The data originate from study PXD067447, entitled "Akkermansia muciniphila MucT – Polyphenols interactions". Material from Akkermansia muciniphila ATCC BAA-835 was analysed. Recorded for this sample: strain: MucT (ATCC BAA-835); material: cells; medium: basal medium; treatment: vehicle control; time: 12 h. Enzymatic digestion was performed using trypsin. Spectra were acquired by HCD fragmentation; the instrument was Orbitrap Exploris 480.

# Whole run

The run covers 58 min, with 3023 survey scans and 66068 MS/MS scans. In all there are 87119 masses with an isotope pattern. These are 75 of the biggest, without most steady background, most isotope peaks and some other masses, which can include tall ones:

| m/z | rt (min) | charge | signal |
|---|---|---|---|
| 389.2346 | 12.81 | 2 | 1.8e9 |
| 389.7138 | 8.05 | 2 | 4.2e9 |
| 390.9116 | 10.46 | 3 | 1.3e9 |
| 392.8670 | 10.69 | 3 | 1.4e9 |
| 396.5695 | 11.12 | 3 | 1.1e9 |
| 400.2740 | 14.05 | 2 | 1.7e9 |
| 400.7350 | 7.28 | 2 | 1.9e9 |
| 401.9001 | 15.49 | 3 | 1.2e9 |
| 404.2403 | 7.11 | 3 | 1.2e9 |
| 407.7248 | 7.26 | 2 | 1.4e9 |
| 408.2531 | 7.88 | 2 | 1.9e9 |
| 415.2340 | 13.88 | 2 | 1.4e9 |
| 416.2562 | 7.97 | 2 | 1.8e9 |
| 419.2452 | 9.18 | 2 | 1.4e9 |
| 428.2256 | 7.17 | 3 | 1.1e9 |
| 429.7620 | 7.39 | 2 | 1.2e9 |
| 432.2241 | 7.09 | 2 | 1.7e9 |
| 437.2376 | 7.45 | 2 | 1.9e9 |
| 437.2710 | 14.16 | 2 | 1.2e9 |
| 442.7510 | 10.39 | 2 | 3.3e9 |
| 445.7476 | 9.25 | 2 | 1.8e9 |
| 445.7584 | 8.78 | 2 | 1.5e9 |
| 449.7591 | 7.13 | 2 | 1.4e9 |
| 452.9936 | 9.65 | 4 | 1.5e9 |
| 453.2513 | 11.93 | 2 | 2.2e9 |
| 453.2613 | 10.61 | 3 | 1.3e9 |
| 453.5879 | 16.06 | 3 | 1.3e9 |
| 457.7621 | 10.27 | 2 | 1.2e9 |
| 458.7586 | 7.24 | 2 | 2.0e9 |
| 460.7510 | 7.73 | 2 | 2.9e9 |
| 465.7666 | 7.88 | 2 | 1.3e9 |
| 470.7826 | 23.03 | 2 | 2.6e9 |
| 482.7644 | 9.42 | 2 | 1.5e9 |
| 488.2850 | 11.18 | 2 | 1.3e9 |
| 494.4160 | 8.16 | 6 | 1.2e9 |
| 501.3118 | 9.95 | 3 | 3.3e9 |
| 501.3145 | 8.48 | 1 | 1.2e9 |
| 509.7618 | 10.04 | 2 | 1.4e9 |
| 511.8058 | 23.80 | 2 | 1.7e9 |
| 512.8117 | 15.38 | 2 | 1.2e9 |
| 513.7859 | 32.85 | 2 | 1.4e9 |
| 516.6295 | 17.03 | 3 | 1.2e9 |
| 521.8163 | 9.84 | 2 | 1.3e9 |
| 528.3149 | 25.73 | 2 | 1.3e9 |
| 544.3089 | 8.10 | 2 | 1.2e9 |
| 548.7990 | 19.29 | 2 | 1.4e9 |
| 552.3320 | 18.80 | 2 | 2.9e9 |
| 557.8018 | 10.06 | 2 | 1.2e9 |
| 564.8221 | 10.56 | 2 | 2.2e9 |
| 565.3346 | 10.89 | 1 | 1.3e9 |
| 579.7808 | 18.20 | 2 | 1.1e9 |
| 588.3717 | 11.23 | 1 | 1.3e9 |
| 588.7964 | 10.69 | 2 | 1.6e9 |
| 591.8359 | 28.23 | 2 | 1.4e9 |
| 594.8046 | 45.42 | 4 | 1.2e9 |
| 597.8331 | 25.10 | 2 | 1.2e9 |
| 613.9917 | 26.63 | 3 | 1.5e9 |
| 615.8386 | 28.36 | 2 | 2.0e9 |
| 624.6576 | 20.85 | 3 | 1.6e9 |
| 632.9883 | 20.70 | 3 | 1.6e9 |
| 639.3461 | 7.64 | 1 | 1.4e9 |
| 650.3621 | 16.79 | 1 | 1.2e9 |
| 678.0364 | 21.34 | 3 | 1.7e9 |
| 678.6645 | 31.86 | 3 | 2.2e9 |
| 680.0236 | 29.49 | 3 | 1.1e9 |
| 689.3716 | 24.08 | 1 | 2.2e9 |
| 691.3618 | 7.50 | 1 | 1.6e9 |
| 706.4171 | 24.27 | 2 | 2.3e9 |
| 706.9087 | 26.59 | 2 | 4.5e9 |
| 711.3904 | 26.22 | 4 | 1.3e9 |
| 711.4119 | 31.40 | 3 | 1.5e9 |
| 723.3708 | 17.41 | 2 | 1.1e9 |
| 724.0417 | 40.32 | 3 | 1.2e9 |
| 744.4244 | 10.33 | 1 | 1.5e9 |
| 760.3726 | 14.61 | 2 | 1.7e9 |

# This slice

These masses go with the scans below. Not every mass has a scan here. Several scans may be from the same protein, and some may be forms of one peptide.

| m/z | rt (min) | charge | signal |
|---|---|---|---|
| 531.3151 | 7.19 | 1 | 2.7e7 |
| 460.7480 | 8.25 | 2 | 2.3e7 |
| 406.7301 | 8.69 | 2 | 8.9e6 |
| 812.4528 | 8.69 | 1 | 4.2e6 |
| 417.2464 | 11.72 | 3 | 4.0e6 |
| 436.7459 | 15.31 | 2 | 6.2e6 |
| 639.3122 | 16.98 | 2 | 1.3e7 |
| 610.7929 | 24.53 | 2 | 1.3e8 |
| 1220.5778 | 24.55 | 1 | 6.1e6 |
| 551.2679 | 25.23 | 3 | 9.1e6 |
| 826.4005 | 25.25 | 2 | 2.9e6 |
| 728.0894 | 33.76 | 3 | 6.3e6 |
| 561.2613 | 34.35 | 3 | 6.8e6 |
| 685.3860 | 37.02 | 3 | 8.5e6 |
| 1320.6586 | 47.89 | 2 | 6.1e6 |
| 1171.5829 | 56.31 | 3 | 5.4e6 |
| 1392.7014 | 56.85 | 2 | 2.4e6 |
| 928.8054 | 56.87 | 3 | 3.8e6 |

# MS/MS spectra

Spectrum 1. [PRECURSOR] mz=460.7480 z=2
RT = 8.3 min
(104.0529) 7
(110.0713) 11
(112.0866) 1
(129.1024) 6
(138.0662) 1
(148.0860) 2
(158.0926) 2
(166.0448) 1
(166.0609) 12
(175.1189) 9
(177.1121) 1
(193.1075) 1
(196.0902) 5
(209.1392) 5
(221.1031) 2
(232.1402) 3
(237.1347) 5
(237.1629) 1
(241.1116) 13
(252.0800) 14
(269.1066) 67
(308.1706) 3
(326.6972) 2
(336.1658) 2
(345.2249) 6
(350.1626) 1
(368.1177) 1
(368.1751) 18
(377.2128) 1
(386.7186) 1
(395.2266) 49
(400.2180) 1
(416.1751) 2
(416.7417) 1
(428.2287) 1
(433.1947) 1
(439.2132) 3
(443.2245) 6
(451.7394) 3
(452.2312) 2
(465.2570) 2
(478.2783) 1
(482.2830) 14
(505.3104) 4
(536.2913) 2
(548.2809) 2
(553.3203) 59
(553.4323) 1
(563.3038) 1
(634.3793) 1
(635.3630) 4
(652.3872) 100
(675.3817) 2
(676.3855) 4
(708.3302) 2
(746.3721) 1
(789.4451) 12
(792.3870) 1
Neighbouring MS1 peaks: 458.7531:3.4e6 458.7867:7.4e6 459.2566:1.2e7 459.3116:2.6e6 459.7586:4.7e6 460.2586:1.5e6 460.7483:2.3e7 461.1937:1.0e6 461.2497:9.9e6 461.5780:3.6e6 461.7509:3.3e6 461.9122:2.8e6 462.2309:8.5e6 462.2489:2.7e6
Proposed peptides: {"MHVAHGLR": "99%"}
Explained peaks:
(104.0529) 7 = imm M
(110.0713) 11 = imm H
(112.0866) 1 = imm R-NH3
(129.1024) 6 = ?
(138.0662) 1 = ?
(148.0860) 2 = ?
(158.0926) 2 = y1-NH3
(166.0448) 1 = ?
(166.0609) 12 = ?
(175.1189) 9 = y1
(177.1121) 1 = ?
(193.1075) 1 = ?
(196.0902) 5 = ?
(209.1392) 5 = int. HV-CO
(221.1031) 2 = ?
(232.1402) 3 = ?
(237.1347) 5 = int. HV
(237.1629) 1 = ?
(241.1116) 13 = a2
(252.0800) 14 = ?
(269.1066) 67 = b2
(308.1706) 3 = int. HVA
(326.6972) 2 = y6 2+
(336.1658) 2 = ?
(345.2249) 6 = y3
(350.1626) 1 = b3-H2O
(368.1177) 1 = ?
(368.1751) 18 = b3
(377.2128) 1 = ?
(386.7186) 1 = y7-NH3 2+
(395.2266) 49 = y7 2+
(400.2180) 1 = ?
(416.1751) 2 = ?
(416.7417) 1 = ?
(428.2287) 1 = ?
(433.1947) 1 = ?
(439.2132) 3 = b4
(443.2245) 6 = ?
(451.7394) 3 = precursor-H2O 2+
(452.2312) 2 = precursor-NH3 2+
(465.2570) 2 = y4-NH3
(478.2783) 1 = ?
(482.2830) 14 = y4
(505.3104) 4 = ?
(536.2913) 2 = y5-NH3
(548.2809) 2 = ?
(553.3203) 59 = y5
(553.4323) 1 = ?
(563.3038) 1 = ?
(634.3793) 1 = ?
(635.3630) 4 = y6-NH3
(652.3872) 100 = y6
(675.3817) 2 = ?
(676.3855) 4 = ?
(708.3302) 2 = ?
(746.3721) 1 = b7
(789.4451) 12 = y7
(792.3870) 1 = ?

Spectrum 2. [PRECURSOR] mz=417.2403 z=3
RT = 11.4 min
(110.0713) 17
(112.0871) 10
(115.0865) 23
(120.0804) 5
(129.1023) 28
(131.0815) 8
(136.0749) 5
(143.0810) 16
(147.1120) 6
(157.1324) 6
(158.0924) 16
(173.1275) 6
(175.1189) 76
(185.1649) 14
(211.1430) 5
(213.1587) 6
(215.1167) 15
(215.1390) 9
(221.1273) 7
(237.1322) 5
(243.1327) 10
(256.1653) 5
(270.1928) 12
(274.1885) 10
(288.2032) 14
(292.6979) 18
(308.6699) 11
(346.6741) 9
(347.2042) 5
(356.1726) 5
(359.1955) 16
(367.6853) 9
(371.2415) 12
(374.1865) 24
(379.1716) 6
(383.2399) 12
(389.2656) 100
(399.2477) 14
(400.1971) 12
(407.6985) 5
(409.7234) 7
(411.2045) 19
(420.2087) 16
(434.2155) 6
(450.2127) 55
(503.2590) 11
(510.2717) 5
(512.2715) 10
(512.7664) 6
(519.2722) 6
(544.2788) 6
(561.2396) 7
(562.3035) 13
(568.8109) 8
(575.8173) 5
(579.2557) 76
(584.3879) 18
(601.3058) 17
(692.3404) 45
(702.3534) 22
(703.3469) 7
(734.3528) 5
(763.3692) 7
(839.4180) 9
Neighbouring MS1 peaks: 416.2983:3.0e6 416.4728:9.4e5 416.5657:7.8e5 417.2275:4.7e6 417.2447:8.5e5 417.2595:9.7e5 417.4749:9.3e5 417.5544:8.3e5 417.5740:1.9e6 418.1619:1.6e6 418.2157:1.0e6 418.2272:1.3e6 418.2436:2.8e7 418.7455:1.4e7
Proposed peptides: {"VLVVHTGPGNTR": "99%"}
Explained peaks:
(110.0713) 17 = imm H
(112.0871) 10 = imm R-NH3
(115.0865) 23 = ?
(120.0804) 5 = ?
(129.1023) 28 = ?
(131.0815) 8 = ?
(136.0749) 5 = ?
(143.0810) 16 = ?
(147.1120) 6 = ?
(157.1324) 6 = ?
(158.0924) 16 = y1-NH3
(173.1275) 6 = ?
(175.1189) 76 = y1
(185.1649) 14 = a2
(211.1430) 5 = ?
(213.1587) 6 = b2
(215.1167) 15 = y4-H2O 2+
(215.1390) 9 = ?
(221.1273) 7 = ?
(237.1322) 5 = ?
(243.1327) 10 = ?
(256.1653) 5 = ?
(270.1928) 12 = ?
(274.1885) 10 = ?
(288.2032) 14 = ?
(292.6979) 18 = ?
(308.6699) 11 = ?
(346.6741) 9 = ?
(347.2042) 5 = ?
(356.1726) 5 = ?
(359.1955) 16 = ?
(367.6853) 9 = ?
(371.2415) 12 = ?
(374.1865) 24 = ?
(379.1716) 6 = ?
(383.2399) 12 = ?
(389.2656) 100 = ?
(399.2477) 14 = ?
(400.1971) 12 = ?
(407.6985) 5 = ?
(409.7234) 7 = ?
(411.2045) 19 = y8-H2O 2+
(420.2087) 16 = y8 2+
(434.2155) 6 = ?
(450.2127) 55 = ?
(503.2590) 11 = ?
(510.2717) 5 = y10-H2O 2+
(512.2715) 10 = ?
(512.7664) 6 = ?
(519.2722) 6 = y10 2+
(544.2788) 6 = y5
(561.2396) 7 = ?
(562.3035) 13 = ?
(568.8109) 8 = ?
(575.8173) 5 = y11 2+
(579.2557) 76 = ?
(584.3879) 18 = ?
(601.3058) 17 = y6
(692.3404) 45 = ?
(702.3534) 22 = y7
(703.3469) 7 = ?
(734.3528) 5 = ?
(763.3692) 7 = ?
(839.4180) 9 = y8
Likely interfering peptide: AALEACTR (2+, m/z 417.71): 143.08: b2; 256.17: b3; 450.21: y4; 579.26: y5; 692.34: y6

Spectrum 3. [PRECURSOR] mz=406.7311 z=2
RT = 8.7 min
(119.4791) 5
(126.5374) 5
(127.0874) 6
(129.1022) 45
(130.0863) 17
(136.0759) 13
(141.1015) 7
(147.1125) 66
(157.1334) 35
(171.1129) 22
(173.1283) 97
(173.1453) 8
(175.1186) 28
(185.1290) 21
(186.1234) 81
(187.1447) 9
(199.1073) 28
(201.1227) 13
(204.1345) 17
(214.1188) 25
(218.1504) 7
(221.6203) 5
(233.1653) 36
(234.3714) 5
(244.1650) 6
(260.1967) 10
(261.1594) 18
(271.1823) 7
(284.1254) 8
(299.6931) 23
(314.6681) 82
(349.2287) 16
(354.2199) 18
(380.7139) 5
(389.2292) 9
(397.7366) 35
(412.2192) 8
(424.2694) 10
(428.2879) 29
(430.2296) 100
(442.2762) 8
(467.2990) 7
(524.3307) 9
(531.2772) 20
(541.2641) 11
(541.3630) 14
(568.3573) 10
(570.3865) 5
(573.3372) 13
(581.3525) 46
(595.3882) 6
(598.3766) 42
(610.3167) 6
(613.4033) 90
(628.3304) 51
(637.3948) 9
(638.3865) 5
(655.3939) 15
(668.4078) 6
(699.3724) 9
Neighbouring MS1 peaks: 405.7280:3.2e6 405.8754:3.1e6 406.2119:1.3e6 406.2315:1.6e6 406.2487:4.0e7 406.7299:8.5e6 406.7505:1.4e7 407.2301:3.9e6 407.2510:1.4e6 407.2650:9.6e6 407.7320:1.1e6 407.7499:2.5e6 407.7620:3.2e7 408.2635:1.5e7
Proposed peptides: {"LAPTPEGK": "99%"}
Explained peaks:
(119.4791) 5 = ?
(126.5374) 5 = ?
(127.0874) 6 = ?
(129.1022) 45 = y1-H2O
(130.0863) 17 = y1-NH3
(136.0759) 13 = ?
(141.1015) 7 = ?
(147.1125) 66 = y1
(157.1334) 35 = a2
(171.1129) 22 = ?
(173.1283) 97 = ?
(173.1453) 8 = ?
(175.1186) 28 = ?
(185.1290) 21 = b2
(186.1234) 81 = y2-H2O
(187.1447) 9 = ?
(199.1073) 28 = ?
(201.1227) 13 = ?
(204.1345) 17 = y2
(214.1188) 25 = ?
(218.1504) 7 = ?
(221.6203) 5 = ?
(233.1653) 36 = ?
(234.3714) 5 = ?
(244.1650) 6 = ?
(260.1967) 10 = ?
(261.1594) 18 = ?
(271.1823) 7 = ?
(284.1254) 8 = int. PEG
(299.6931) 23 = ?
(314.6681) 82 = y6 2+
(349.2287) 16 = ?
(354.2199) 18 = ?
(380.7139) 5 = ?
(389.2292) 9 = ?
(397.7366) 35 = ?
(412.2192) 8 = y4-H2O
(424.2694) 10 = ?
(428.2879) 29 = ?
(430.2296) 100 = y4
(442.2762) 8 = ?
(467.2990) 7 = ?
(524.3307) 9 = ?
(531.2772) 20 = y5
(541.2641) 11 = ?
(541.3630) 14 = ?
(568.3573) 10 = ?
(570.3865) 5 = ?
(573.3372) 13 = ?
(581.3525) 46 = ?
(595.3882) 6 = ?
(598.3766) 42 = ?
(610.3167) 6 = y6-H2O
(613.4033) 90 = ?
(628.3304) 51 = y6
(637.3948) 9 = ?
(638.3865) 5 = ?
(655.3939) 15 = ?
(668.4078) 6 = ?
(699.3724) 9 = y7

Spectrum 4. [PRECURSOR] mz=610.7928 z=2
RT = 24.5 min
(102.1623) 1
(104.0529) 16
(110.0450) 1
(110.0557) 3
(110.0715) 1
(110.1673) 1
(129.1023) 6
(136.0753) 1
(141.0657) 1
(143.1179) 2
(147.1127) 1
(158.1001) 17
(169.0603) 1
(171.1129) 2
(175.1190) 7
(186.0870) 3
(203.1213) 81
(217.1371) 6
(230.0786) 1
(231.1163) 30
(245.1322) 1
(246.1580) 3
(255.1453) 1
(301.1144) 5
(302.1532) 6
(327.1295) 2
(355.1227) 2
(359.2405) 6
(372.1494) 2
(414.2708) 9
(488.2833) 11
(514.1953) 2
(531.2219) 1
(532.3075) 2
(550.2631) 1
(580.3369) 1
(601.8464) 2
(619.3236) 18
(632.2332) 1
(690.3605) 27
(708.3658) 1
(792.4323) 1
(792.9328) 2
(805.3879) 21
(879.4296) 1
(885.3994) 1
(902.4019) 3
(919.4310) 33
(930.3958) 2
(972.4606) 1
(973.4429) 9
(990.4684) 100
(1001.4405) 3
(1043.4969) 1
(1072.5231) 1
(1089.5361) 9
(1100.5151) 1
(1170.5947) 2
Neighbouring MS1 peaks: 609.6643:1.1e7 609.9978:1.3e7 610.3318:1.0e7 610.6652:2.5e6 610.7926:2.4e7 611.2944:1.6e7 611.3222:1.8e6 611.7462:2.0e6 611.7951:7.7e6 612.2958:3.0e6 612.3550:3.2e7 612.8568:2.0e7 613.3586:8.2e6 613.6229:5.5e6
Proposed peptides: {"MVANDAMELAR": "99%"}
Explained peaks:
(102.1623) 1 = ?
(104.0529) 16 = imm M
(110.0450) 1 = ?
(110.0557) 3 = ?
(110.0715) 1 = ?
(110.1673) 1 = ?
(129.1023) 6 = ?
(136.0753) 1 = ?
(141.0657) 1 = ?
(143.1179) 2 = int. VA-CO
(147.1127) 1 = ?
(158.1001) 17 = ?
(169.0603) 1 = ?
(171.1129) 2 = int. VA
(175.1190) 7 = y1
(186.0870) 3 = int. AN
(203.1213) 81 = a2
(217.1371) 6 = ?
(230.0786) 1 = int. ND
(231.1163) 30 = b2
(245.1322) 1 = ?
(246.1580) 3 = y2
(255.1453) 1 = ?
(301.1144) 5 = int. AND
(302.1532) 6 = b3
(327.1295) 2 = ?
(355.1227) 2 = ?
(359.2405) 6 = y3
(372.1494) 2 = int. ANDA
(414.2708) 9 = ?
(488.2833) 11 = y4
(514.1953) 2 = b5-NH3
(531.2219) 1 = b5
(532.3075) 2 = ?
(550.2631) 1 = ?
(580.3369) 1 = ?
(601.8464) 2 = ?
(619.3236) 18 = y5
(632.2332) 1 = ?
(690.3605) 27 = y6
(708.3658) 1 = ?
(792.4323) 1 = ?
(792.9328) 2 = ?
(805.3879) 21 = y7
(879.4296) 1 = ?
(885.3994) 1 = ?
(902.4019) 3 = y8-NH3
(919.4310) 33 = y8
(930.3958) 2 = ?
(972.4606) 1 = y9-H2O
(973.4429) 9 = y9-NH3
(990.4684) 100 = y9
(1001.4405) 3 = ?
(1043.4969) 1 = ?
(1072.5231) 1 = ?
(1089.5361) 9 = y10
(1100.5151) 1 = ?
(1170.5947) 2 = ?

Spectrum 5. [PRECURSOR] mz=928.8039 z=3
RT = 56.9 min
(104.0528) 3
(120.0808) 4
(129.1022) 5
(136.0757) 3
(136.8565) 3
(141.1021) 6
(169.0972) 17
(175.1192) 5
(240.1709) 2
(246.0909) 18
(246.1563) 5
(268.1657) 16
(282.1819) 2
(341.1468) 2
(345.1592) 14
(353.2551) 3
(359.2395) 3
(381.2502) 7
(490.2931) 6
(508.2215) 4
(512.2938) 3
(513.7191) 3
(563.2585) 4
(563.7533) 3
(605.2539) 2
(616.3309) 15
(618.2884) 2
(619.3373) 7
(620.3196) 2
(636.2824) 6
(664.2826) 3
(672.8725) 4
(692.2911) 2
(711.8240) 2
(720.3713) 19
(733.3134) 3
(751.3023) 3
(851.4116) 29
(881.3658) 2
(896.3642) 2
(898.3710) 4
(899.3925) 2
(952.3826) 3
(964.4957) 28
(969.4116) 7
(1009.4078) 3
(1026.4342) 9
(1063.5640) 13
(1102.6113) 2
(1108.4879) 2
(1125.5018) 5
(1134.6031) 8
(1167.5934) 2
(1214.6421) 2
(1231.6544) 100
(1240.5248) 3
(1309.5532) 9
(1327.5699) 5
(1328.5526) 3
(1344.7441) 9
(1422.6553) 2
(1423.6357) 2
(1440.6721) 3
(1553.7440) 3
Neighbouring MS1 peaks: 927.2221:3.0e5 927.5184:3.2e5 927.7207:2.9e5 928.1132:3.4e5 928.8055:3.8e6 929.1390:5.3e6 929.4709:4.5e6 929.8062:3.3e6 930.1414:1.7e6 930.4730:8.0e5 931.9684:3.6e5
Proposed peptides: {"MNVYGADFAGVDSLLPAVLMTEMIAR": "99%"}
Explained peaks:
(104.0528) 3 = imm M
(120.0808) 4 = imm F
(129.1022) 5 = ?
(136.0757) 3 = imm Y
(136.8565) 3 = ?
(141.1021) 6 = int. PA-CO
(169.0972) 17 = int. PA
(175.1192) 5 = y1
(240.1709) 2 = ?
(246.0909) 18 = b2
(246.1563) 5 = y2
(268.1657) 16 = int. PAV
(282.1819) 2 = int. LPA
(341.1468) 2 = ?
(345.1592) 14 = b3
(353.2551) 3 = ?
(359.2395) 3 = y3
(381.2502) 7 = int. LPAV
(490.2931) 6 = ?
(508.2215) 4 = b4
(512.2938) 3 = int. PAVLM
(513.7191) 3 = ?
(563.2585) 4 = ?
(563.7533) 3 = ?
(605.2539) 2 = ?
(616.3309) 15 = y11 2+
(618.2884) 2 = ?
(619.3373) 7 = ?
(620.3196) 2 = ?
(636.2824) 6 = b6
(664.2826) 3 = ?
(672.8725) 4 = y12 2+
(692.2911) 2 = ?
(711.8240) 2 = ?
(720.3713) 19 = y6
(733.3134) 3 = ?
(751.3023) 3 = b7
(851.4116) 29 = y7
(881.3658) 2 = ?
(896.3642) 2 = ?
(898.3710) 4 = b8
(899.3925) 2 = ?
(952.3826) 3 = b9-NH3
(964.4957) 28 = y8
(969.4116) 7 = b9
(1009.4078) 3 = b10-NH3
(1026.4342) 9 = b10
(1063.5640) 13 = y9
(1102.6113) 2 = ?
(1108.4879) 2 = b11-NH3
(1125.5018) 5 = b11
(1134.6031) 8 = y10
(1167.5934) 2 = ?
(1214.6421) 2 = ?
(1231.6544) 100 = y11
(1240.5248) 3 = b12
(1309.5532) 9 = b13-H2O
(1327.5699) 5 = b13
(1328.5526) 3 = ?
(1344.7441) 9 = y12
(1422.6553) 2 = ?
(1423.6357) 2 = ?
(1440.6721) 3 = ?
(1553.7440) 3 = b15

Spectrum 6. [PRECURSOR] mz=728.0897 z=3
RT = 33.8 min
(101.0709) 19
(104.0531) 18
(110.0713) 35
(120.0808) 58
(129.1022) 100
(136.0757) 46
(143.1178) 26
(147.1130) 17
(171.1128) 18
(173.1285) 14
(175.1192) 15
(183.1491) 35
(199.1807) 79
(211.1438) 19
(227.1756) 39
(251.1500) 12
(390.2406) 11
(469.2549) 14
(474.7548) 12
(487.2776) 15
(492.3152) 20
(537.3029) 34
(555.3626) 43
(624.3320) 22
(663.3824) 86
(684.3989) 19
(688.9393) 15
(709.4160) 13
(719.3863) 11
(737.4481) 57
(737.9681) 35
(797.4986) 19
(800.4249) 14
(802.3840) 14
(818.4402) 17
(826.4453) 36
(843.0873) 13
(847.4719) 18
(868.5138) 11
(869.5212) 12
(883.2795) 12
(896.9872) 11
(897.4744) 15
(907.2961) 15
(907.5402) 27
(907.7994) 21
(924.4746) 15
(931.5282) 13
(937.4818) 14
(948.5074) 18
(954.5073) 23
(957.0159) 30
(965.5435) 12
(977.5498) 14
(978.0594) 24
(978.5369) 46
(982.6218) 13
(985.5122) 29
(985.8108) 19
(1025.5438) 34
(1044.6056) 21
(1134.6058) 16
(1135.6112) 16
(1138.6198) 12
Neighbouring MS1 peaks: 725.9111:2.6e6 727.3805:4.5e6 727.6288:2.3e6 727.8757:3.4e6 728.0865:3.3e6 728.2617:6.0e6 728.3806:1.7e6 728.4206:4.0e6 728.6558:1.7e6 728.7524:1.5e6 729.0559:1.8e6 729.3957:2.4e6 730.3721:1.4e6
Proposed peptides: {"LIYVKVQEALAQYPGFSKK": "90%"}
Explained peaks:
(101.0709) 19 = imm Q
(104.0531) 18 = ?
(110.0713) 35 = ?
(120.0808) 58 = imm F
(129.1022) 100 = y1-H2O
(136.0757) 46 = imm Y
(143.1178) 26 = ?
(147.1130) 17 = y1
(171.1128) 18 = ?
(173.1285) 14 = ?
(175.1192) 15 = ?
(183.1491) 35 = ?
(199.1807) 79 = a2
(211.1438) 19 = ?
(227.1756) 39 = b2
(251.1500) 12 = ?
(390.2406) 11 = b3
(469.2549) 14 = ?
(474.7548) 12 = ?
(487.2776) 15 = ?
(492.3152) 20 = ?
(537.3029) 34 = ?
(555.3626) 43 = ?
(624.3320) 22 = ?
(663.3824) 86 = y6
(684.3989) 19 = ?
(688.9393) 15 = ?
(709.4160) 13 = ?
(719.3863) 11 = ?
(737.4481) 57 = ?
(737.9681) 35 = ?
(797.4986) 19 = ?
(800.4249) 14 = ?
(802.3840) 14 = ?
(818.4402) 17 = ?
(826.4453) 36 = y7
(843.0873) 13 = ?
(847.4719) 18 = y15 2+
(868.5138) 11 = ?
(869.5212) 12 = ?
(883.2795) 12 = ?
(896.9872) 11 = ?
(897.4744) 15 = ?
(907.2961) 15 = ?
(907.5402) 27 = ?
(907.7994) 21 = ?
(924.4746) 15 = ?
(931.5282) 13 = ?
(937.4818) 14 = y8-NH3
(948.5074) 18 = ?
(954.5073) 23 = y8
(957.0159) 30 = ?
(965.5435) 12 = ?
(977.5498) 14 = ?
(978.0594) 24 = ?
(978.5369) 46 = y17 2+
(982.6218) 13 = ?
(985.5122) 29 = ?
(985.8108) 19 = ?
(1025.5438) 34 = y9
(1044.6056) 21 = b9
(1134.6058) 16 = ?
(1135.6112) 16 = ?
(1138.6198) 12 = y10

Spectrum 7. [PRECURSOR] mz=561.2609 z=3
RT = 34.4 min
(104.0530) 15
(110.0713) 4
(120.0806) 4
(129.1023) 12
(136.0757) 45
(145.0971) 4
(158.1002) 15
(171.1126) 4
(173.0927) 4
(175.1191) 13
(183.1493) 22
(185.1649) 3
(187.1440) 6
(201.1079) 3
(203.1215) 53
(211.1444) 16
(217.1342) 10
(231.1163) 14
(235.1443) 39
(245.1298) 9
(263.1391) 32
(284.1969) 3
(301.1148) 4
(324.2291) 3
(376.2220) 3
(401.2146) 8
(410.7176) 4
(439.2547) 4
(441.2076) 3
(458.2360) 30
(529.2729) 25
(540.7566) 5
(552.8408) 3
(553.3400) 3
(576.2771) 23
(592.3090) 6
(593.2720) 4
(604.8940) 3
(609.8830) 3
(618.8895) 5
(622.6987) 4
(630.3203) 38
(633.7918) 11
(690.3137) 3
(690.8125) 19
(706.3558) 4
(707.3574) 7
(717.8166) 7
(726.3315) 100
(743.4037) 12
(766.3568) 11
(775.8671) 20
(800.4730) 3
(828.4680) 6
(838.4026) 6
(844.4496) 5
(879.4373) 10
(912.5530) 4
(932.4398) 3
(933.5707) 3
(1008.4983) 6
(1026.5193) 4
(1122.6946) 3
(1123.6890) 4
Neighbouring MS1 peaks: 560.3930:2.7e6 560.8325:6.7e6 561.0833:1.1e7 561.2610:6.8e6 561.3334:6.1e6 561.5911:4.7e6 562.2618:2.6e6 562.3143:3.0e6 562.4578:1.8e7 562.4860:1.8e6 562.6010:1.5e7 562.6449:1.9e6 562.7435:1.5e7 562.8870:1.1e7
Proposed peptides: {"MVANDAMELARMCAR": "99%"}
Explained peaks:
(104.0530) 15 = imm M
(110.0713) 4 = ?
(120.0806) 4 = ?
(129.1023) 12 = ?
(136.0757) 45 = ?
(145.0971) 4 = ?
(158.1002) 15 = ?
(171.1126) 4 = ?
(173.0927) 4 = ?
(175.1191) 13 = y1
(183.1493) 22 = ?
(185.1649) 3 = ?
(187.1440) 6 = ?
(201.1079) 3 = ?
(203.1215) 53 = a2
(211.1444) 16 = ?
(217.1342) 10 = ?
(231.1163) 14 = b2
(235.1443) 39 = ?
(245.1298) 9 = ?
(263.1391) 32 = ?
(284.1969) 3 = ?
(301.1148) 4 = int. AND
(324.2291) 3 = ?
(376.2220) 3 = ?
(401.2146) 8 = ?
(410.7176) 4 = y7 2+
(439.2547) 4 = ?
(441.2076) 3 = ?
(458.2360) 30 = ?
(529.2729) 25 = ?
(540.7566) 5 = y9 2+
(552.8408) 3 = ?
(553.3400) 3 = ?
(576.2771) 23 = y10 2+
(592.3090) 6 = ?
(593.2720) 4 = b11-NH3 2+
(604.8940) 3 = ?
(609.8830) 3 = ?
(618.8895) 5 = ?
(622.6987) 4 = ?
(630.3203) 38 = ?
(633.7918) 11 = y11 2+
(690.3137) 3 = y6-NH3
(690.8125) 19 = y12 2+
(706.3558) 4 = ?
(707.3574) 7 = ?
(717.8166) 7 = y13-NH3 2+
(726.3315) 100 = y13 2+
(743.4037) 12 = ?
(766.3568) 11 = ?
(775.8671) 20 = y14 2+
(800.4730) 3 = ?
(828.4680) 6 = ?
(838.4026) 6 = ?
(844.4496) 5 = ?
(879.4373) 10 = ?
(912.5530) 4 = ?
(932.4398) 3 = y8-NH3
(933.5707) 3 = ?
(1008.4983) 6 = ?
(1026.5193) 4 = ?
(1122.6946) 3 = ?
(1123.6890) 4 = ?
Likely interfering peptide: YVIPIIDKKVNLTITAGPER (4+, m/z 560.83): 263.14: b2; 376.22: b3; 401.21: y3; 458.24: y4; 529.27: y5; 630.32: y6; 743.40: y7; 844.45: y8

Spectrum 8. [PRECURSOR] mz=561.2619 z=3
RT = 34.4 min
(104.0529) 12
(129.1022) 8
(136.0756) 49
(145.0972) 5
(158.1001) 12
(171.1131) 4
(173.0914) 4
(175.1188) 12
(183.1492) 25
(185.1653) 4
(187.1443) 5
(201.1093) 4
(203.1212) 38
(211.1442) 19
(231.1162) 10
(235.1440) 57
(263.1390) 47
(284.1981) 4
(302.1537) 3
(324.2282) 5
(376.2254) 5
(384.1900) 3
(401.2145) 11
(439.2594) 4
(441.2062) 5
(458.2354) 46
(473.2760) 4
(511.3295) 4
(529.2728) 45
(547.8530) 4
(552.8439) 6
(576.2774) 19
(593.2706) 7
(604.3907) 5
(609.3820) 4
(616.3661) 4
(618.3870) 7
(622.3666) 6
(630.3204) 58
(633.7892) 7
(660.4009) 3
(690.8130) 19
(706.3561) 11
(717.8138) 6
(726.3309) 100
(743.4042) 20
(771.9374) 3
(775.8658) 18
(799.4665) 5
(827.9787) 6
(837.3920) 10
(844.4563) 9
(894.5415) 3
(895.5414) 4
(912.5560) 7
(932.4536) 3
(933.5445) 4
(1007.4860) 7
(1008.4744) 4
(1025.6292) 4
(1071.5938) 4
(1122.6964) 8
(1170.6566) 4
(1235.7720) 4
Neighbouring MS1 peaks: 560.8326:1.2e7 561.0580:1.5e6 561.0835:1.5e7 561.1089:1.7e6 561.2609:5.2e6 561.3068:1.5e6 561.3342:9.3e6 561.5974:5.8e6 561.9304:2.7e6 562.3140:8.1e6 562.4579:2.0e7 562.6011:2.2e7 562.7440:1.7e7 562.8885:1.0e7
Same precursor as scan 7 and at about the same time. Shared peaks include that scan's b2, y1, y10 2+, y11 2+, y12 2+, y13 2+ and y14 2+.
Proposed peptides: {"MVANDAMELARMCAR": "90%"}
Explained peaks:
(104.0529) 12 = imm M
(129.1022) 8 = ?
(136.0756) 49 = ?
(145.0972) 5 = ?
(158.1001) 12 = ?
(171.1131) 4 = ?
(173.0914) 4 = ?
(175.1188) 12 = y1
(183.1492) 25 = ?
(185.1653) 4 = ?
(187.1443) 5 = ?
(201.1093) 4 = ?
(203.1212) 38 = a2
(211.1442) 19 = ?
(231.1162) 10 = b2
(235.1440) 57 = ?
(263.1390) 47 = ?
(284.1981) 4 = ?
(302.1537) 3 = b3
(324.2282) 5 = ?
(376.2254) 5 = ?
(384.1900) 3 = ?
(401.2145) 11 = ?
(439.2594) 4 = ?
(441.2062) 5 = ?
(458.2354) 46 = ?
(473.2760) 4 = ?
(511.3295) 4 = ?
(529.2728) 45 = ?
(547.8530) 4 = ?
(552.8439) 6 = ?
(576.2774) 19 = y10 2+
(593.2706) 7 = b11-NH3 2+
(604.3907) 5 = ?
(609.3820) 4 = ?
(616.3661) 4 = ?
(618.3870) 7 = ?
(622.3666) 6 = ?
(630.3204) 58 = ?
(633.7892) 7 = y11 2+
(660.4009) 3 = ?
(690.8130) 19 = y12 2+
(706.3561) 11 = ?
(717.8138) 6 = y13-NH3 2+
(726.3309) 100 = y13 2+
(743.4042) 20 = ?
(771.9374) 3 = ?
(775.8658) 18 = y14 2+
(799.4665) 5 = ?
(827.9787) 6 = ?
(837.3920) 10 = ?
(844.4563) 9 = ?
(894.5415) 3 = ?
(895.5414) 4 = ?
(912.5560) 7 = ?
(932.4536) 3 = ?
(933.5445) 4 = ?
(1007.4860) 7 = ?
(1008.4744) 4 = ?
(1025.6292) 4 = ?
(1071.5938) 4 = ?
(1122.6964) 8 = ?
(1170.6566) 4 = ?
(1235.7720) 4 = ?
Likely interfering peptide: YVIPIIDKKVNLTITAGPER (4+, m/z 560.83): 263.14: b2; 376.23: b3; 401.21: y3; 458.24: y4; 473.28: b4; 529.27: y5; 630.32: y6; 743.40: y7; 844.46: y8

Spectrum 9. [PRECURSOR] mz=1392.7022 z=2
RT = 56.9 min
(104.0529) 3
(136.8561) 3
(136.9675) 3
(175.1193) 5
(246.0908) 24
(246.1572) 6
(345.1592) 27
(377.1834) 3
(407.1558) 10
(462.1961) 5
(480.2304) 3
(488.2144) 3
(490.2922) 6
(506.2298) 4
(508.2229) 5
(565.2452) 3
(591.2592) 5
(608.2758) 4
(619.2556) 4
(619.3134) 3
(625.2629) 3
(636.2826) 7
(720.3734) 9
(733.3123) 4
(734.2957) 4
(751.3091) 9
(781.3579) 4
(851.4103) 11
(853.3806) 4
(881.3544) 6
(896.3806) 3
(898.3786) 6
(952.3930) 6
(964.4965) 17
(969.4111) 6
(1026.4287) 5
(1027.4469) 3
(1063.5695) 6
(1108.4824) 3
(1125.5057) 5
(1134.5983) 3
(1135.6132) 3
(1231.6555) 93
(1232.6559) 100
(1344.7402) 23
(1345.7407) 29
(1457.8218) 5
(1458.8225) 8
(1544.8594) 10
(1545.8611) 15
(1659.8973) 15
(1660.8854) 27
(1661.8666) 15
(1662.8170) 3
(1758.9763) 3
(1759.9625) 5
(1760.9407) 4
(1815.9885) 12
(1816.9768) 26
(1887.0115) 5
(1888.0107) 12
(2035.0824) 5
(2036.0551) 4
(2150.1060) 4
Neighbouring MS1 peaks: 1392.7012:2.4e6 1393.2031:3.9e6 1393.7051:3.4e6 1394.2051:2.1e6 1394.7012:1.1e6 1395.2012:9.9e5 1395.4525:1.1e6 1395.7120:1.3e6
Same neutral mass as scan 5, in a different charge state and at about the same time. The peaks in common include that scan's y2, y6, y7, y8, y9, y10, y11 and y12.
Proposed peptides: {"MNVYGADFAGVDSLLPAVLMTEMIAR": "99%"}
Explained peaks:
(104.0529) 3 = imm M
(136.8561) 3 = ?
(136.9675) 3 = ?
(175.1193) 5 = y1
(246.0908) 24 = b2
(246.1572) 6 = y2
(345.1592) 27 = b3
(377.1834) 3 = int. NVY
(407.1558) 10 = int. YGAD
(462.1961) 5 = ?
(480.2304) 3 = a4
(488.2144) 3 = ?
(490.2922) 6 = ?
(506.2298) 4 = ?
(508.2229) 5 = b4
(565.2452) 3 = b5
(591.2592) 5 = ?
(608.2758) 4 = ?
(619.2556) 4 = b6-NH3
(619.3134) 3 = ?
(625.2629) 3 = ?
(636.2826) 7 = b6
(720.3734) 9 = y6
(733.3123) 4 = ?
(734.2957) 4 = ?
(751.3091) 9 = b7
(781.3579) 4 = ?
(851.4103) 11 = y7
(853.3806) 4 = ?
(881.3544) 6 = b8-NH3
(896.3806) 3 = ?
(898.3786) 6 = b8
(952.3930) 6 = b9-NH3
(964.4965) 17 = y8
(969.4111) 6 = b9
(1026.4287) 5 = b10
(1027.4469) 3 = ?
(1063.5695) 6 = y9
(1108.4824) 3 = b11-NH3
(1125.5057) 5 = b11
(1134.5983) 3 = y10
(1135.6132) 3 = ?
(1231.6555) 93 = y11
(1232.6559) 100 = y11 isotope
(1344.7402) 23 = y12
(1345.7407) 29 = y12 isotope
(1457.8218) 5 = y13
(1458.8225) 8 = y13 isotope
(1544.8594) 10 = y14
(1545.8611) 15 = y14 isotope
(1659.8973) 15 = y15
(1660.8854) 27 = ?
(1661.8666) 15 = ?
(1662.8170) 3 = ?
(1758.9763) 3 = ?
(1759.9625) 5 = ?
(1760.9407) 4 = ?
(1815.9885) 12 = y17
(1816.9768) 26 = y17 isotope
(1887.0115) 5 = y18
(1888.0107) 12 = ?
(2035.0824) 5 = ?
(2036.0551) 4 = ?
(2150.1060) 4 = ?

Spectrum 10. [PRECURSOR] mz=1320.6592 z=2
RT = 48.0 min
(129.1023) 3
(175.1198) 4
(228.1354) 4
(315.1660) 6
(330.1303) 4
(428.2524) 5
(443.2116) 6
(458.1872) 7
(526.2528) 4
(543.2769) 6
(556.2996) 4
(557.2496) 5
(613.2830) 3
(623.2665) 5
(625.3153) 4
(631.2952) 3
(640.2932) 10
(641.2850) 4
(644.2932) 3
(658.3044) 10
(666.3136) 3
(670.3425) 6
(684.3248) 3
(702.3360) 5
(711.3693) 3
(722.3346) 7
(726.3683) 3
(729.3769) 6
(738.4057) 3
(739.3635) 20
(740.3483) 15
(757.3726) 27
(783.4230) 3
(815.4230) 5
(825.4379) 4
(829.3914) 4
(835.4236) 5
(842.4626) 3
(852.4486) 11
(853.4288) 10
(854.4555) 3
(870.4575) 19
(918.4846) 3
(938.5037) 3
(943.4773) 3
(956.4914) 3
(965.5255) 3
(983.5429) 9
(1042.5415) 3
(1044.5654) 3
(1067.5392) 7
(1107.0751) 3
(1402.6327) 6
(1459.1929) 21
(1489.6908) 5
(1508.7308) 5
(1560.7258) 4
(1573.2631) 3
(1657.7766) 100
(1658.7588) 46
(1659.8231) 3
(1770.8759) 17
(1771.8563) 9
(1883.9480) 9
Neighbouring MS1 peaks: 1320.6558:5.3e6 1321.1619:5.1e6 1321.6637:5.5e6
Proposed peptides: {"SLNLDDVIIPASGYDEEFSSSLIR": "99%"}
Explained peaks:
(129.1023) 3 = ?
(175.1198) 4 = y1
(228.1354) 4 = int. LN
(315.1660) 6 = b3
(330.1303) 4 = int. DDV
(428.2524) 5 = b4
(443.2116) 6 = int. LDDV
(458.1872) 7 = int. NLDD
(526.2528) 4 = b5-NH3
(543.2769) 6 = b5
(556.2996) 4 = ?
(557.2496) 5 = ?
(613.2830) 3 = ?
(623.2665) 5 = ?
(625.3153) 4 = ?
(631.2952) 3 = ?
(640.2932) 10 = b6-H2O
(641.2850) 4 = b6-NH3
(644.2932) 3 = ?
(658.3044) 10 = b6
(666.3136) 3 = ?
(670.3425) 6 = ?
(684.3248) 3 = ?
(702.3360) 5 = ?
(711.3693) 3 = ?
(722.3346) 7 = ?
(726.3683) 3 = ?
(729.3769) 6 = a7
(738.4057) 3 = ?
(739.3635) 20 = b7-H2O
(740.3483) 15 = b7-NH3
(757.3726) 27 = b7
(783.4230) 3 = ?
(815.4230) 5 = ?
(825.4379) 4 = ?
(829.3914) 4 = y15 2+
(835.4236) 5 = ?
(842.4626) 3 = a8
(852.4486) 11 = b8-H2O
(853.4288) 10 = b8-NH3
(854.4555) 3 = ?
(870.4575) 19 = b8
(918.4846) 3 = ?
(938.5037) 3 = y8
(943.4773) 3 = ?
(956.4914) 3 = ?
(965.5255) 3 = b9-H2O
(983.5429) 9 = b9
(1042.5415) 3 = ?
(1044.5654) 3 = ?
(1067.5392) 7 = y9
(1107.0751) 3 = ?
(1402.6327) 6 = ?
(1459.1929) 21 = ?
(1489.6908) 5 = y13
(1508.7308) 5 = ?
(1560.7258) 4 = y14
(1573.2631) 3 = ?
(1657.7766) 100 = y15
(1658.7588) 46 = ?
(1659.8231) 3 = ?
(1770.8759) 17 = y16
(1771.8563) 9 = ?
(1883.9480) 9 = y17

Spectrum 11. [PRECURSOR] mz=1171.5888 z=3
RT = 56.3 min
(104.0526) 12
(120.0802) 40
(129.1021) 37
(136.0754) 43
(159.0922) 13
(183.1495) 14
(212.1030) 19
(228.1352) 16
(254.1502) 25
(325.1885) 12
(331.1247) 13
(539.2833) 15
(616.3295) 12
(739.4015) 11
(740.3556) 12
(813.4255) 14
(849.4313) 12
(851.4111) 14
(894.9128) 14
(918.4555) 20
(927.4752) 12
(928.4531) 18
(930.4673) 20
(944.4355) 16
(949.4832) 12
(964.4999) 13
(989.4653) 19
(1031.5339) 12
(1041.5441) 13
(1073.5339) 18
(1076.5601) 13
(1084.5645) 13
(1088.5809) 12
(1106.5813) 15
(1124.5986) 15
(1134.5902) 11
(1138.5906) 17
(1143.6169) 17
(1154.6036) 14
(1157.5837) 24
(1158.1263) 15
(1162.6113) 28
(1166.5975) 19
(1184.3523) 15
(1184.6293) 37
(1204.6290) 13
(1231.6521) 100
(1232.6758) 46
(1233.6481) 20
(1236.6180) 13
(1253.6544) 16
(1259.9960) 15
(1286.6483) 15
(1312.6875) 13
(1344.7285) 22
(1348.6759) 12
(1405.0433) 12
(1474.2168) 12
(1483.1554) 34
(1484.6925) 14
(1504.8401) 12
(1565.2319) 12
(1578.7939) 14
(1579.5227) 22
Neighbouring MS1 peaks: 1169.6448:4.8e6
Compared with scan 5, the neutral mass is about 728.35 Da heavier. Shared peaks include scan 5's y7, y8, y10, y11, y11 2+ and y12. Moved by the same mass: that scan's b3 to 1073.53 (b9 here).
Proposed peptides: {"TTLEQRMNVYGADFAGVDSLLPAVLMTEMIAR": "90%"}
Explained peaks:
(104.0526) 12 = imm M
(120.0802) 40 = imm F
(129.1021) 37 = ?
(136.0754) 43 = imm Y
(159.0922) 13 = ?
(183.1495) 14 = ?
(212.1030) 19 = ?
(228.1352) 16 = int. AGV
(254.1502) 25 = ?
(325.1885) 12 = ?
(331.1247) 13 = ?
(539.2833) 15 = ?
(616.3295) 12 = y11 2+
(739.4015) 11 = ?
(740.3556) 12 = b13 2+
(813.4255) 14 = ?
(849.4313) 12 = ?
(851.4111) 14 = y7
(894.9128) 14 = ?
(918.4555) 20 = b17-H2O 2+
(927.4752) 12 = ?
(928.4531) 18 = ?
(930.4673) 20 = ?
(944.4355) 16 = ?
(949.4832) 12 = ?
(964.4999) 13 = y8
(989.4653) 19 = ?
(1031.5339) 12 = ?
(1041.5441) 13 = ?
(1073.5339) 18 = b9
(1076.5601) 13 = ?
(1084.5645) 13 = ?
(1088.5809) 12 = ?
(1106.5813) 15 = ?
(1124.5986) 15 = ?
(1134.5902) 11 = y10
(1138.5906) 17 = ?
(1143.6169) 17 = ?
(1154.6036) 14 = ?
(1157.5837) 24 = ?
(1158.1263) 15 = ?
(1162.6113) 28 = ?
(1166.5975) 19 = ?
(1184.3523) 15 = ?
(1184.6293) 37 = ?
(1204.6290) 13 = ?
(1231.6521) 100 = y11
(1232.6758) 46 = ?
(1233.6481) 20 = ?
(1236.6180) 13 = b10
(1253.6544) 16 = ?
(1259.9960) 15 = ?
(1286.6483) 15 = ?
(1312.6875) 13 = ?
(1344.7285) 22 = y12
(1348.6759) 12 = ?
(1405.0433) 12 = ?
(1474.2168) 12 = ?
(1483.1554) 34 = ?
(1484.6925) 14 = ?
(1504.8401) 12 = ?
(1565.2319) 12 = ?
(1578.7939) 14 = ?
(1579.5227) 22 = ?

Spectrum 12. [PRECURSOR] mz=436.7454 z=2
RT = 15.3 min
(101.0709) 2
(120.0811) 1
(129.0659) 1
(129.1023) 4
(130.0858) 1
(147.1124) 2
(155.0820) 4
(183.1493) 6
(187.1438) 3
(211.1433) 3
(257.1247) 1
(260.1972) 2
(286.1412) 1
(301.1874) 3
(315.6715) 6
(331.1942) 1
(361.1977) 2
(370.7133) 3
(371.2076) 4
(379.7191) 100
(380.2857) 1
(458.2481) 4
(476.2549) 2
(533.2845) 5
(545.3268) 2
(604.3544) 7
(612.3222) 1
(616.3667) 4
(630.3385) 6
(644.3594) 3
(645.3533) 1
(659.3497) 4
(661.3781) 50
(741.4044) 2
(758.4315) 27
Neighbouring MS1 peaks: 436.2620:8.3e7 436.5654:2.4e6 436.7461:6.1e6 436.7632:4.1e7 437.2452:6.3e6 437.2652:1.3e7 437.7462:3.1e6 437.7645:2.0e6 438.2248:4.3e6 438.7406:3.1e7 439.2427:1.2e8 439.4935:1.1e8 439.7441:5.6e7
Proposed peptides: {"AGQAGLDLK": "90%"}
Explained peaks:
(101.0709) 2 = a2
(120.0811) 1 = ?
(129.0659) 1 = b2
(129.1023) 4 = y1-H2O
(130.0858) 1 = y1-NH3
(147.1124) 2 = y1
(155.0820) 4 = ?
(183.1493) 6 = ?
(187.1438) 3 = ?
(211.1433) 3 = ?
(257.1247) 1 = b3
(260.1972) 2 = y2
(286.1412) 1 = ?
(301.1874) 3 = ?
(315.6715) 6 = ?
(331.1942) 1 = ?
(361.1977) 2 = ?
(370.7133) 3 = ?
(371.2076) 4 = ?
(379.7191) 100 = ?
(380.2857) 1 = ?
(458.2481) 4 = ?
(476.2549) 2 = ?
(533.2845) 5 = ?
(545.3268) 2 = y5
(604.3544) 7 = ?
(612.3222) 1 = ?
(616.3667) 4 = y6
(630.3385) 6 = ?
(644.3594) 3 = ?
(645.3533) 1 = ?
(659.3497) 4 = ?
(661.3781) 50 = ?
(741.4044) 2 = ?
(758.4315) 27 = ?
Likely interfering peptide: LPGFRPGK (2+, m/z 436.26): 211.14: b2; 301.19: y3; 604.35: y5; 661.38: y6; 758.43: y7

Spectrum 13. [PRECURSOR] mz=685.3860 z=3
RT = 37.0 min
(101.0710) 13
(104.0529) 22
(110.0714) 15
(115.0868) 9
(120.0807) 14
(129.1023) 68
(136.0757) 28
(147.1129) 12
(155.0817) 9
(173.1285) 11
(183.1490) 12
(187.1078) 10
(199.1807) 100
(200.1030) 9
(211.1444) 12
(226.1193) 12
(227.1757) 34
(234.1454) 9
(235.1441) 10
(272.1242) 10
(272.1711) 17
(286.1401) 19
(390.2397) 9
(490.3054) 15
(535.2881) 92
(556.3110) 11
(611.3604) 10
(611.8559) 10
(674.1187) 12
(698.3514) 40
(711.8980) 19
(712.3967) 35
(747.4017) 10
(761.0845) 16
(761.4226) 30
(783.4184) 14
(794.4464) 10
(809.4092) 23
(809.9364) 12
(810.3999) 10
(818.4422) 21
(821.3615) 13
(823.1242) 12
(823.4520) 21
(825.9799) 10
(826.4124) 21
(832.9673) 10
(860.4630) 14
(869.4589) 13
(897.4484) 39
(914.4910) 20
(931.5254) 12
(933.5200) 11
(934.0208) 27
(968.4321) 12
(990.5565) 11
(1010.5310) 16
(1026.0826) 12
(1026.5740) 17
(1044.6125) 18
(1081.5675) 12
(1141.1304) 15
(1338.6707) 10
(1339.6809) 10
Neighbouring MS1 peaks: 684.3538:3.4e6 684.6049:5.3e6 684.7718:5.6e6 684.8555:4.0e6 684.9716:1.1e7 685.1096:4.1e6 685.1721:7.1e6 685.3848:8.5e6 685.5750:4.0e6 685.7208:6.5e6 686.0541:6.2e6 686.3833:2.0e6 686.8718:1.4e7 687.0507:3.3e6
Relative to scan 6, this peptide measures about 128.11 Da lighter. The peaks in common include that scan's b2, b3, b9 and y1. Moved by the same mass, divided by the ion's charge: that scan's y8 to 826.41 (y7 here), y9 to 897.45 (y8 here), y10 to 1010.53 (y9 here), y15 2+ to 783.42 (y14 2+ here), y17 2+ to 914.49 (y16 2+ here).
Proposed peptides: {"LIYVKVQEALAQYPGFSK": "99%"}
Explained peaks:
(101.0710) 13 = imm Q
(104.0529) 22 = ?
(110.0714) 15 = ?
(115.0868) 9 = ?
(120.0807) 14 = imm F
(129.1023) 68 = y1-H2O
(136.0757) 28 = imm Y
(147.1129) 12 = y1
(155.0817) 9 = int. PG
(173.1285) 11 = ?
(183.1490) 12 = ?
(187.1078) 10 = ?
(199.1807) 100 = a2
(200.1030) 9 = int. AQ
(211.1444) 12 = ?
(226.1193) 12 = ?
(227.1757) 34 = b2
(234.1454) 9 = y2
(235.1441) 10 = ?
(272.1242) 10 = ?
(272.1711) 17 = ?
(286.1401) 19 = ?
(390.2397) 9 = b3
(490.3054) 15 = int. YVKV
(535.2881) 92 = y5
(556.3110) 11 = ?
(611.3604) 10 = ?
(611.8559) 10 = ?
(674.1187) 12 = ?
(698.3514) 40 = y6
(711.8980) 19 = ?
(712.3967) 35 = ?
(747.4017) 10 = ?
(761.0845) 16 = ?
(761.4226) 30 = ?
(783.4184) 14 = y14 2+
(794.4464) 10 = ?
(809.4092) 23 = ?
(809.9364) 12 = ?
(810.3999) 10 = ?
(818.4422) 21 = ?
(821.3615) 13 = ?
(823.1242) 12 = ?
(823.4520) 21 = ?
(825.9799) 10 = ?
(826.4124) 21 = y7
(832.9673) 10 = ?
(860.4630) 14 = ?
(869.4589) 13 = ?
(897.4484) 39 = y8
(914.4910) 20 = y16 2+
(931.5254) 12 = ?
(933.5200) 11 = ?
(934.0208) 27 = ?
(968.4321) 12 = ?
(990.5565) 11 = ?
(1010.5310) 16 = y9
(1026.0826) 12 = ?
(1026.5740) 17 = ?
(1044.6125) 18 = b9
(1081.5675) 12 = y10
(1141.1304) 15 = ?
(1338.6707) 10 = y12
(1339.6809) 10 = y12 isotope

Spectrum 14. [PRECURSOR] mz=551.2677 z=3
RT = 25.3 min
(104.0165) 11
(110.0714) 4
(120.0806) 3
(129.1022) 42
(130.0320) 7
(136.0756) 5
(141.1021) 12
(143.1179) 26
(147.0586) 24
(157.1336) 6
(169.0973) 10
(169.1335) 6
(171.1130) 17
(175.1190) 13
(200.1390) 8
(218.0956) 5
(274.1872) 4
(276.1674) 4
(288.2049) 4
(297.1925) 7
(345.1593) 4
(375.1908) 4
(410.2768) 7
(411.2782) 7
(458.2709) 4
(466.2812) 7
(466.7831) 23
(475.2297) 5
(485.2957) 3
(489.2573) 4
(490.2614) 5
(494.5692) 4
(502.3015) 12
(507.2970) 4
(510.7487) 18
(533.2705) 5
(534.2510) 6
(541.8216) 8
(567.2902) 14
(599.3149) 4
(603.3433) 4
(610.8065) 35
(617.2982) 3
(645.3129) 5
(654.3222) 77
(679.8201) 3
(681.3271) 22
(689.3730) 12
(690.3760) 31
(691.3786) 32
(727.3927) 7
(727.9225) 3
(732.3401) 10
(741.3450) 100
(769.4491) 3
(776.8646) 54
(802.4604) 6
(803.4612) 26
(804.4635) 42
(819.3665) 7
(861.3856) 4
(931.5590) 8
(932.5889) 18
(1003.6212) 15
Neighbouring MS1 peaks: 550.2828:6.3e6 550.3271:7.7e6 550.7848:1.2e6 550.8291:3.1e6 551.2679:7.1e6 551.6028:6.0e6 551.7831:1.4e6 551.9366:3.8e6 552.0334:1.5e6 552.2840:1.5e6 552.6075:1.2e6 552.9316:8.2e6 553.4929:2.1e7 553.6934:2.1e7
Proposed peptides: {"VAC[Propionamide]SSLAAEAERMSR": "90%"}
Explained peaks:
(104.0165) 11 = ?
(110.0714) 4 = ?
(120.0806) 3 = ?
(129.1022) 42 = ?
(130.0320) 7 = ?
(136.0756) 5 = ?
(141.1021) 12 = ?
(143.1179) 26 = a2
(147.0586) 24 = ?
(157.1336) 6 = ?
(169.0973) 10 = ?
(169.1335) 6 = ?
(171.1130) 17 = b2
(175.1190) 13 = y1
(200.1390) 8 = ?
(218.0956) 5 = ?
(274.1872) 4 = ?
(276.1674) 4 = ?
(288.2049) 4 = ?
(297.1925) 7 = ?
(345.1593) 4 = b3
(375.1908) 4 = y6 2+
(410.2768) 7 = ?
(411.2782) 7 = ?
(458.2709) 4 = ?
(466.2812) 7 = ?
(466.7831) 23 = ?
(475.2297) 5 = y8 2+
(485.2957) 3 = ?
(489.2573) 4 = ?
(490.2614) 5 = ?
(494.5692) 4 = y13 3+
(502.3015) 12 = ?
(507.2970) 4 = ?
(510.7487) 18 = y9 2+
(533.2705) 5 = ?
(534.2510) 6 = ?
(541.8216) 8 = ?
(567.2902) 14 = y10 2+
(599.3149) 4 = ?
(603.3433) 4 = ?
(610.8065) 35 = y11 2+
(617.2982) 3 = ?
(645.3129) 5 = y12-H2O 2+
(654.3222) 77 = y12 2+
(679.8201) 3 = ?
(681.3271) 22 = ?
(689.3730) 12 = ?
(690.3760) 31 = ?
(691.3786) 32 = ?
(727.3927) 7 = ?
(727.9225) 3 = ?
(732.3401) 10 = y6-NH3
(741.3450) 100 = y13 2+
(769.4491) 3 = ?
(776.8646) 54 = y14 2+
(802.4604) 6 = ?
(803.4612) 26 = ?
(804.4635) 42 = ?
(819.3665) 7 = ?
(861.3856) 4 = y7-NH3
(931.5590) 8 = ?
(932.5889) 18 = ?
(1003.6212) 15 = ?

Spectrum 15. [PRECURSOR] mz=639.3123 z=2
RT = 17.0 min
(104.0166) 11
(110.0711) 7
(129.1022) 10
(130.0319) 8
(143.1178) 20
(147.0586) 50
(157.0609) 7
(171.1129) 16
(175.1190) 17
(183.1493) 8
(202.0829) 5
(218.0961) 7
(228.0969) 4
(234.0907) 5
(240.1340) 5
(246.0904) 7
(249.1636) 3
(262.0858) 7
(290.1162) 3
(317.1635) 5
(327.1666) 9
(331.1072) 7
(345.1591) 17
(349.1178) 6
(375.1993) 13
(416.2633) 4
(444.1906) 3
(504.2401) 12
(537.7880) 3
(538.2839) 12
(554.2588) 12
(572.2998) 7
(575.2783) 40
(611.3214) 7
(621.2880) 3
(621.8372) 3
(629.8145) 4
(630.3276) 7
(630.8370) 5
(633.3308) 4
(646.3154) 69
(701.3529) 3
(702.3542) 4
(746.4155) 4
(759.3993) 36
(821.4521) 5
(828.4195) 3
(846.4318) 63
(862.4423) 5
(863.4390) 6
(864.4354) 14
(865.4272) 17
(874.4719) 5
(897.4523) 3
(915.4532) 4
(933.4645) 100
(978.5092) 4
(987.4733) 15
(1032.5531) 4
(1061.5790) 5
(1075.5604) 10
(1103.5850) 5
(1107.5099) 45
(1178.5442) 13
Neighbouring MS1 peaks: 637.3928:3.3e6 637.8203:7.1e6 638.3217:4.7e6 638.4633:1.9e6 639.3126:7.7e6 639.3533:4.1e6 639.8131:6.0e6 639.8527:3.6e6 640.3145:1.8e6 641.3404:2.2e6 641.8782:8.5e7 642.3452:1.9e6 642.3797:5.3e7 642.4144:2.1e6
Relative to scan 14, the neutral mass is about 374.17 Da lighter. The peaks in common include that scan's b2, b3 and y1. Shifted by that mass, divided by the ion's charge: scan 14's y13 2+ to 554.26 (y10 2+ here).
Proposed peptides: {"VAC[Propionamide]SSLAAEAER": "90%"}
Explained peaks:
(104.0166) 11 = ?
(110.0711) 7 = ?
(129.1022) 10 = ?
(130.0319) 8 = ?
(143.1178) 20 = a2
(147.0586) 50 = ?
(157.0609) 7 = ?
(171.1129) 16 = b2
(175.1190) 17 = y1
(183.1493) 8 = ?
(202.0829) 5 = ?
(218.0961) 7 = int. AC[Propionamide]-CO
(228.0969) 4 = ?
(234.0907) 5 = int. C[Propionamide]S-CO
(240.1340) 5 = ?
(246.0904) 7 = int. AC[Propionamide]
(249.1636) 3 = ?
(262.0858) 7 = int. C[Propionamide]S
(290.1162) 3 = ?
(317.1635) 5 = a3
(327.1666) 9 = ?
(331.1072) 7 = int. C[Propionamide]SS-H2O
(345.1591) 17 = b3
(349.1178) 6 = int. C[Propionamide]SS
(375.1993) 13 = y3
(416.2633) 4 = ?
(444.1906) 3 = ?
(504.2401) 12 = y4
(537.7880) 3 = ?
(538.2839) 12 = ?
(554.2588) 12 = y10 2+
(572.2998) 7 = ?
(575.2783) 40 = y5
(611.3214) 7 = ?
(621.2880) 3 = ?
(621.8372) 3 = ?
(629.8145) 4 = ?
(630.3276) 7 = ?
(630.8370) 5 = ?
(633.3308) 4 = ?
(646.3154) 69 = y6
(701.3529) 3 = ?
(702.3542) 4 = ?
(746.4155) 4 = ?
(759.3993) 36 = y7
(821.4521) 5 = ?
(828.4195) 3 = y8-H2O
(846.4318) 63 = y8
(862.4423) 5 = ?
(863.4390) 6 = ?
(864.4354) 14 = ?
(865.4272) 17 = ?
(874.4719) 5 = ?
(897.4523) 3 = ?
(915.4532) 4 = y9-H2O
(933.4645) 100 = y9
(978.5092) 4 = ?
(987.4733) 15 = ?
(1032.5531) 4 = ?
(1061.5790) 5 = ?
(1075.5604) 10 = ?
(1103.5850) 5 = ?
(1107.5099) 45 = y10
(1178.5442) 13 = y11

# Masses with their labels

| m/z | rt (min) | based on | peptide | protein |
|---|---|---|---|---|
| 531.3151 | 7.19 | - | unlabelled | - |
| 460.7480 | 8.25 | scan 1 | MHVAHGLR | Metal dependent phosphohydrolase (B2UQN4) |
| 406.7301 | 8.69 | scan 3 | LAPTPEGK | Metal dependent phosphohydrolase (B2UQN4) |
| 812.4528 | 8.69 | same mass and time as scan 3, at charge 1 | LAPTPEGK | Metal dependent phosphohydrolase (B2UQN4) |
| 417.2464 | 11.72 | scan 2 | VLVVHTGPGNTR | Metal dependent phosphohydrolase (B2UQN4) |
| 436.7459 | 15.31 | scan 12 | AGQAGLDLK | purH |
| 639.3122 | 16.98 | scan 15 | VAC[Propionamide]SSLAAEAER | Metal dependent phosphohydrolase (B2UQN4) |
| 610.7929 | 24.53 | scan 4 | MVANDAMELAR | rsfS |
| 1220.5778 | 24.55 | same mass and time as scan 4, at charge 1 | MVANDAMELAR | rsfS |
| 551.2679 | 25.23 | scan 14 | VAC[Propionamide]SSLAAEAERMSR | Metal dependent phosphohydrolase (B2UQN4) |
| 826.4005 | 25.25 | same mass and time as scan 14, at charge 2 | VAC[Propionamide]SSLAAEAERMSR | Metal dependent phosphohydrolase (B2UQN4) |
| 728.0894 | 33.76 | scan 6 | LIYVKVQEALAQYPGFSKK | Metal dependent phosphohydrolase (B2UQN4) |
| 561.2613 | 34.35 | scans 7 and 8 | MVANDAMELARMCAR | rsfS |
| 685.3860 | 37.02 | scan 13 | LIYVKVQEALAQYPGFSK | Metal dependent phosphohydrolase (B2UQN4) |
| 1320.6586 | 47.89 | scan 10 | SLNLDDVIIPASGYDEEFSSSLIR | Metal dependent phosphohydrolase (B2UQN4) |
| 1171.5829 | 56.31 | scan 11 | TTLEQRMNVYGADFAGVDSLLPAVLMTEMIAR | Metal dependent phosphohydrolase (B2UQN4) |
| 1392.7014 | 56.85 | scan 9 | MNVYGADFAGVDSLLPAVLMTEMIAR | Metal dependent phosphohydrolase (B2UQN4) |
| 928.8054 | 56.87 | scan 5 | MNVYGADFAGVDSLLPAVLMTEMIAR | Metal dependent phosphohydrolase (B2UQN4) |

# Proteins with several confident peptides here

- Scans 1, 2, 3, 5, 6, 9, 10, 11, 13, 14 and 15: 10 peptides of Metal dependent phosphohydrolase (Amuc_0937, B2UQN4). These scans cover residues 110-117, 129-147, 149-160 and 239-317 of its 518 residues.
- Scans 4, 7 and 8: 2 peptides of Ribosomal silencing factor RsfS (rsfS, B2UMY0). These scans cover residues 1-15 of its 116 residues.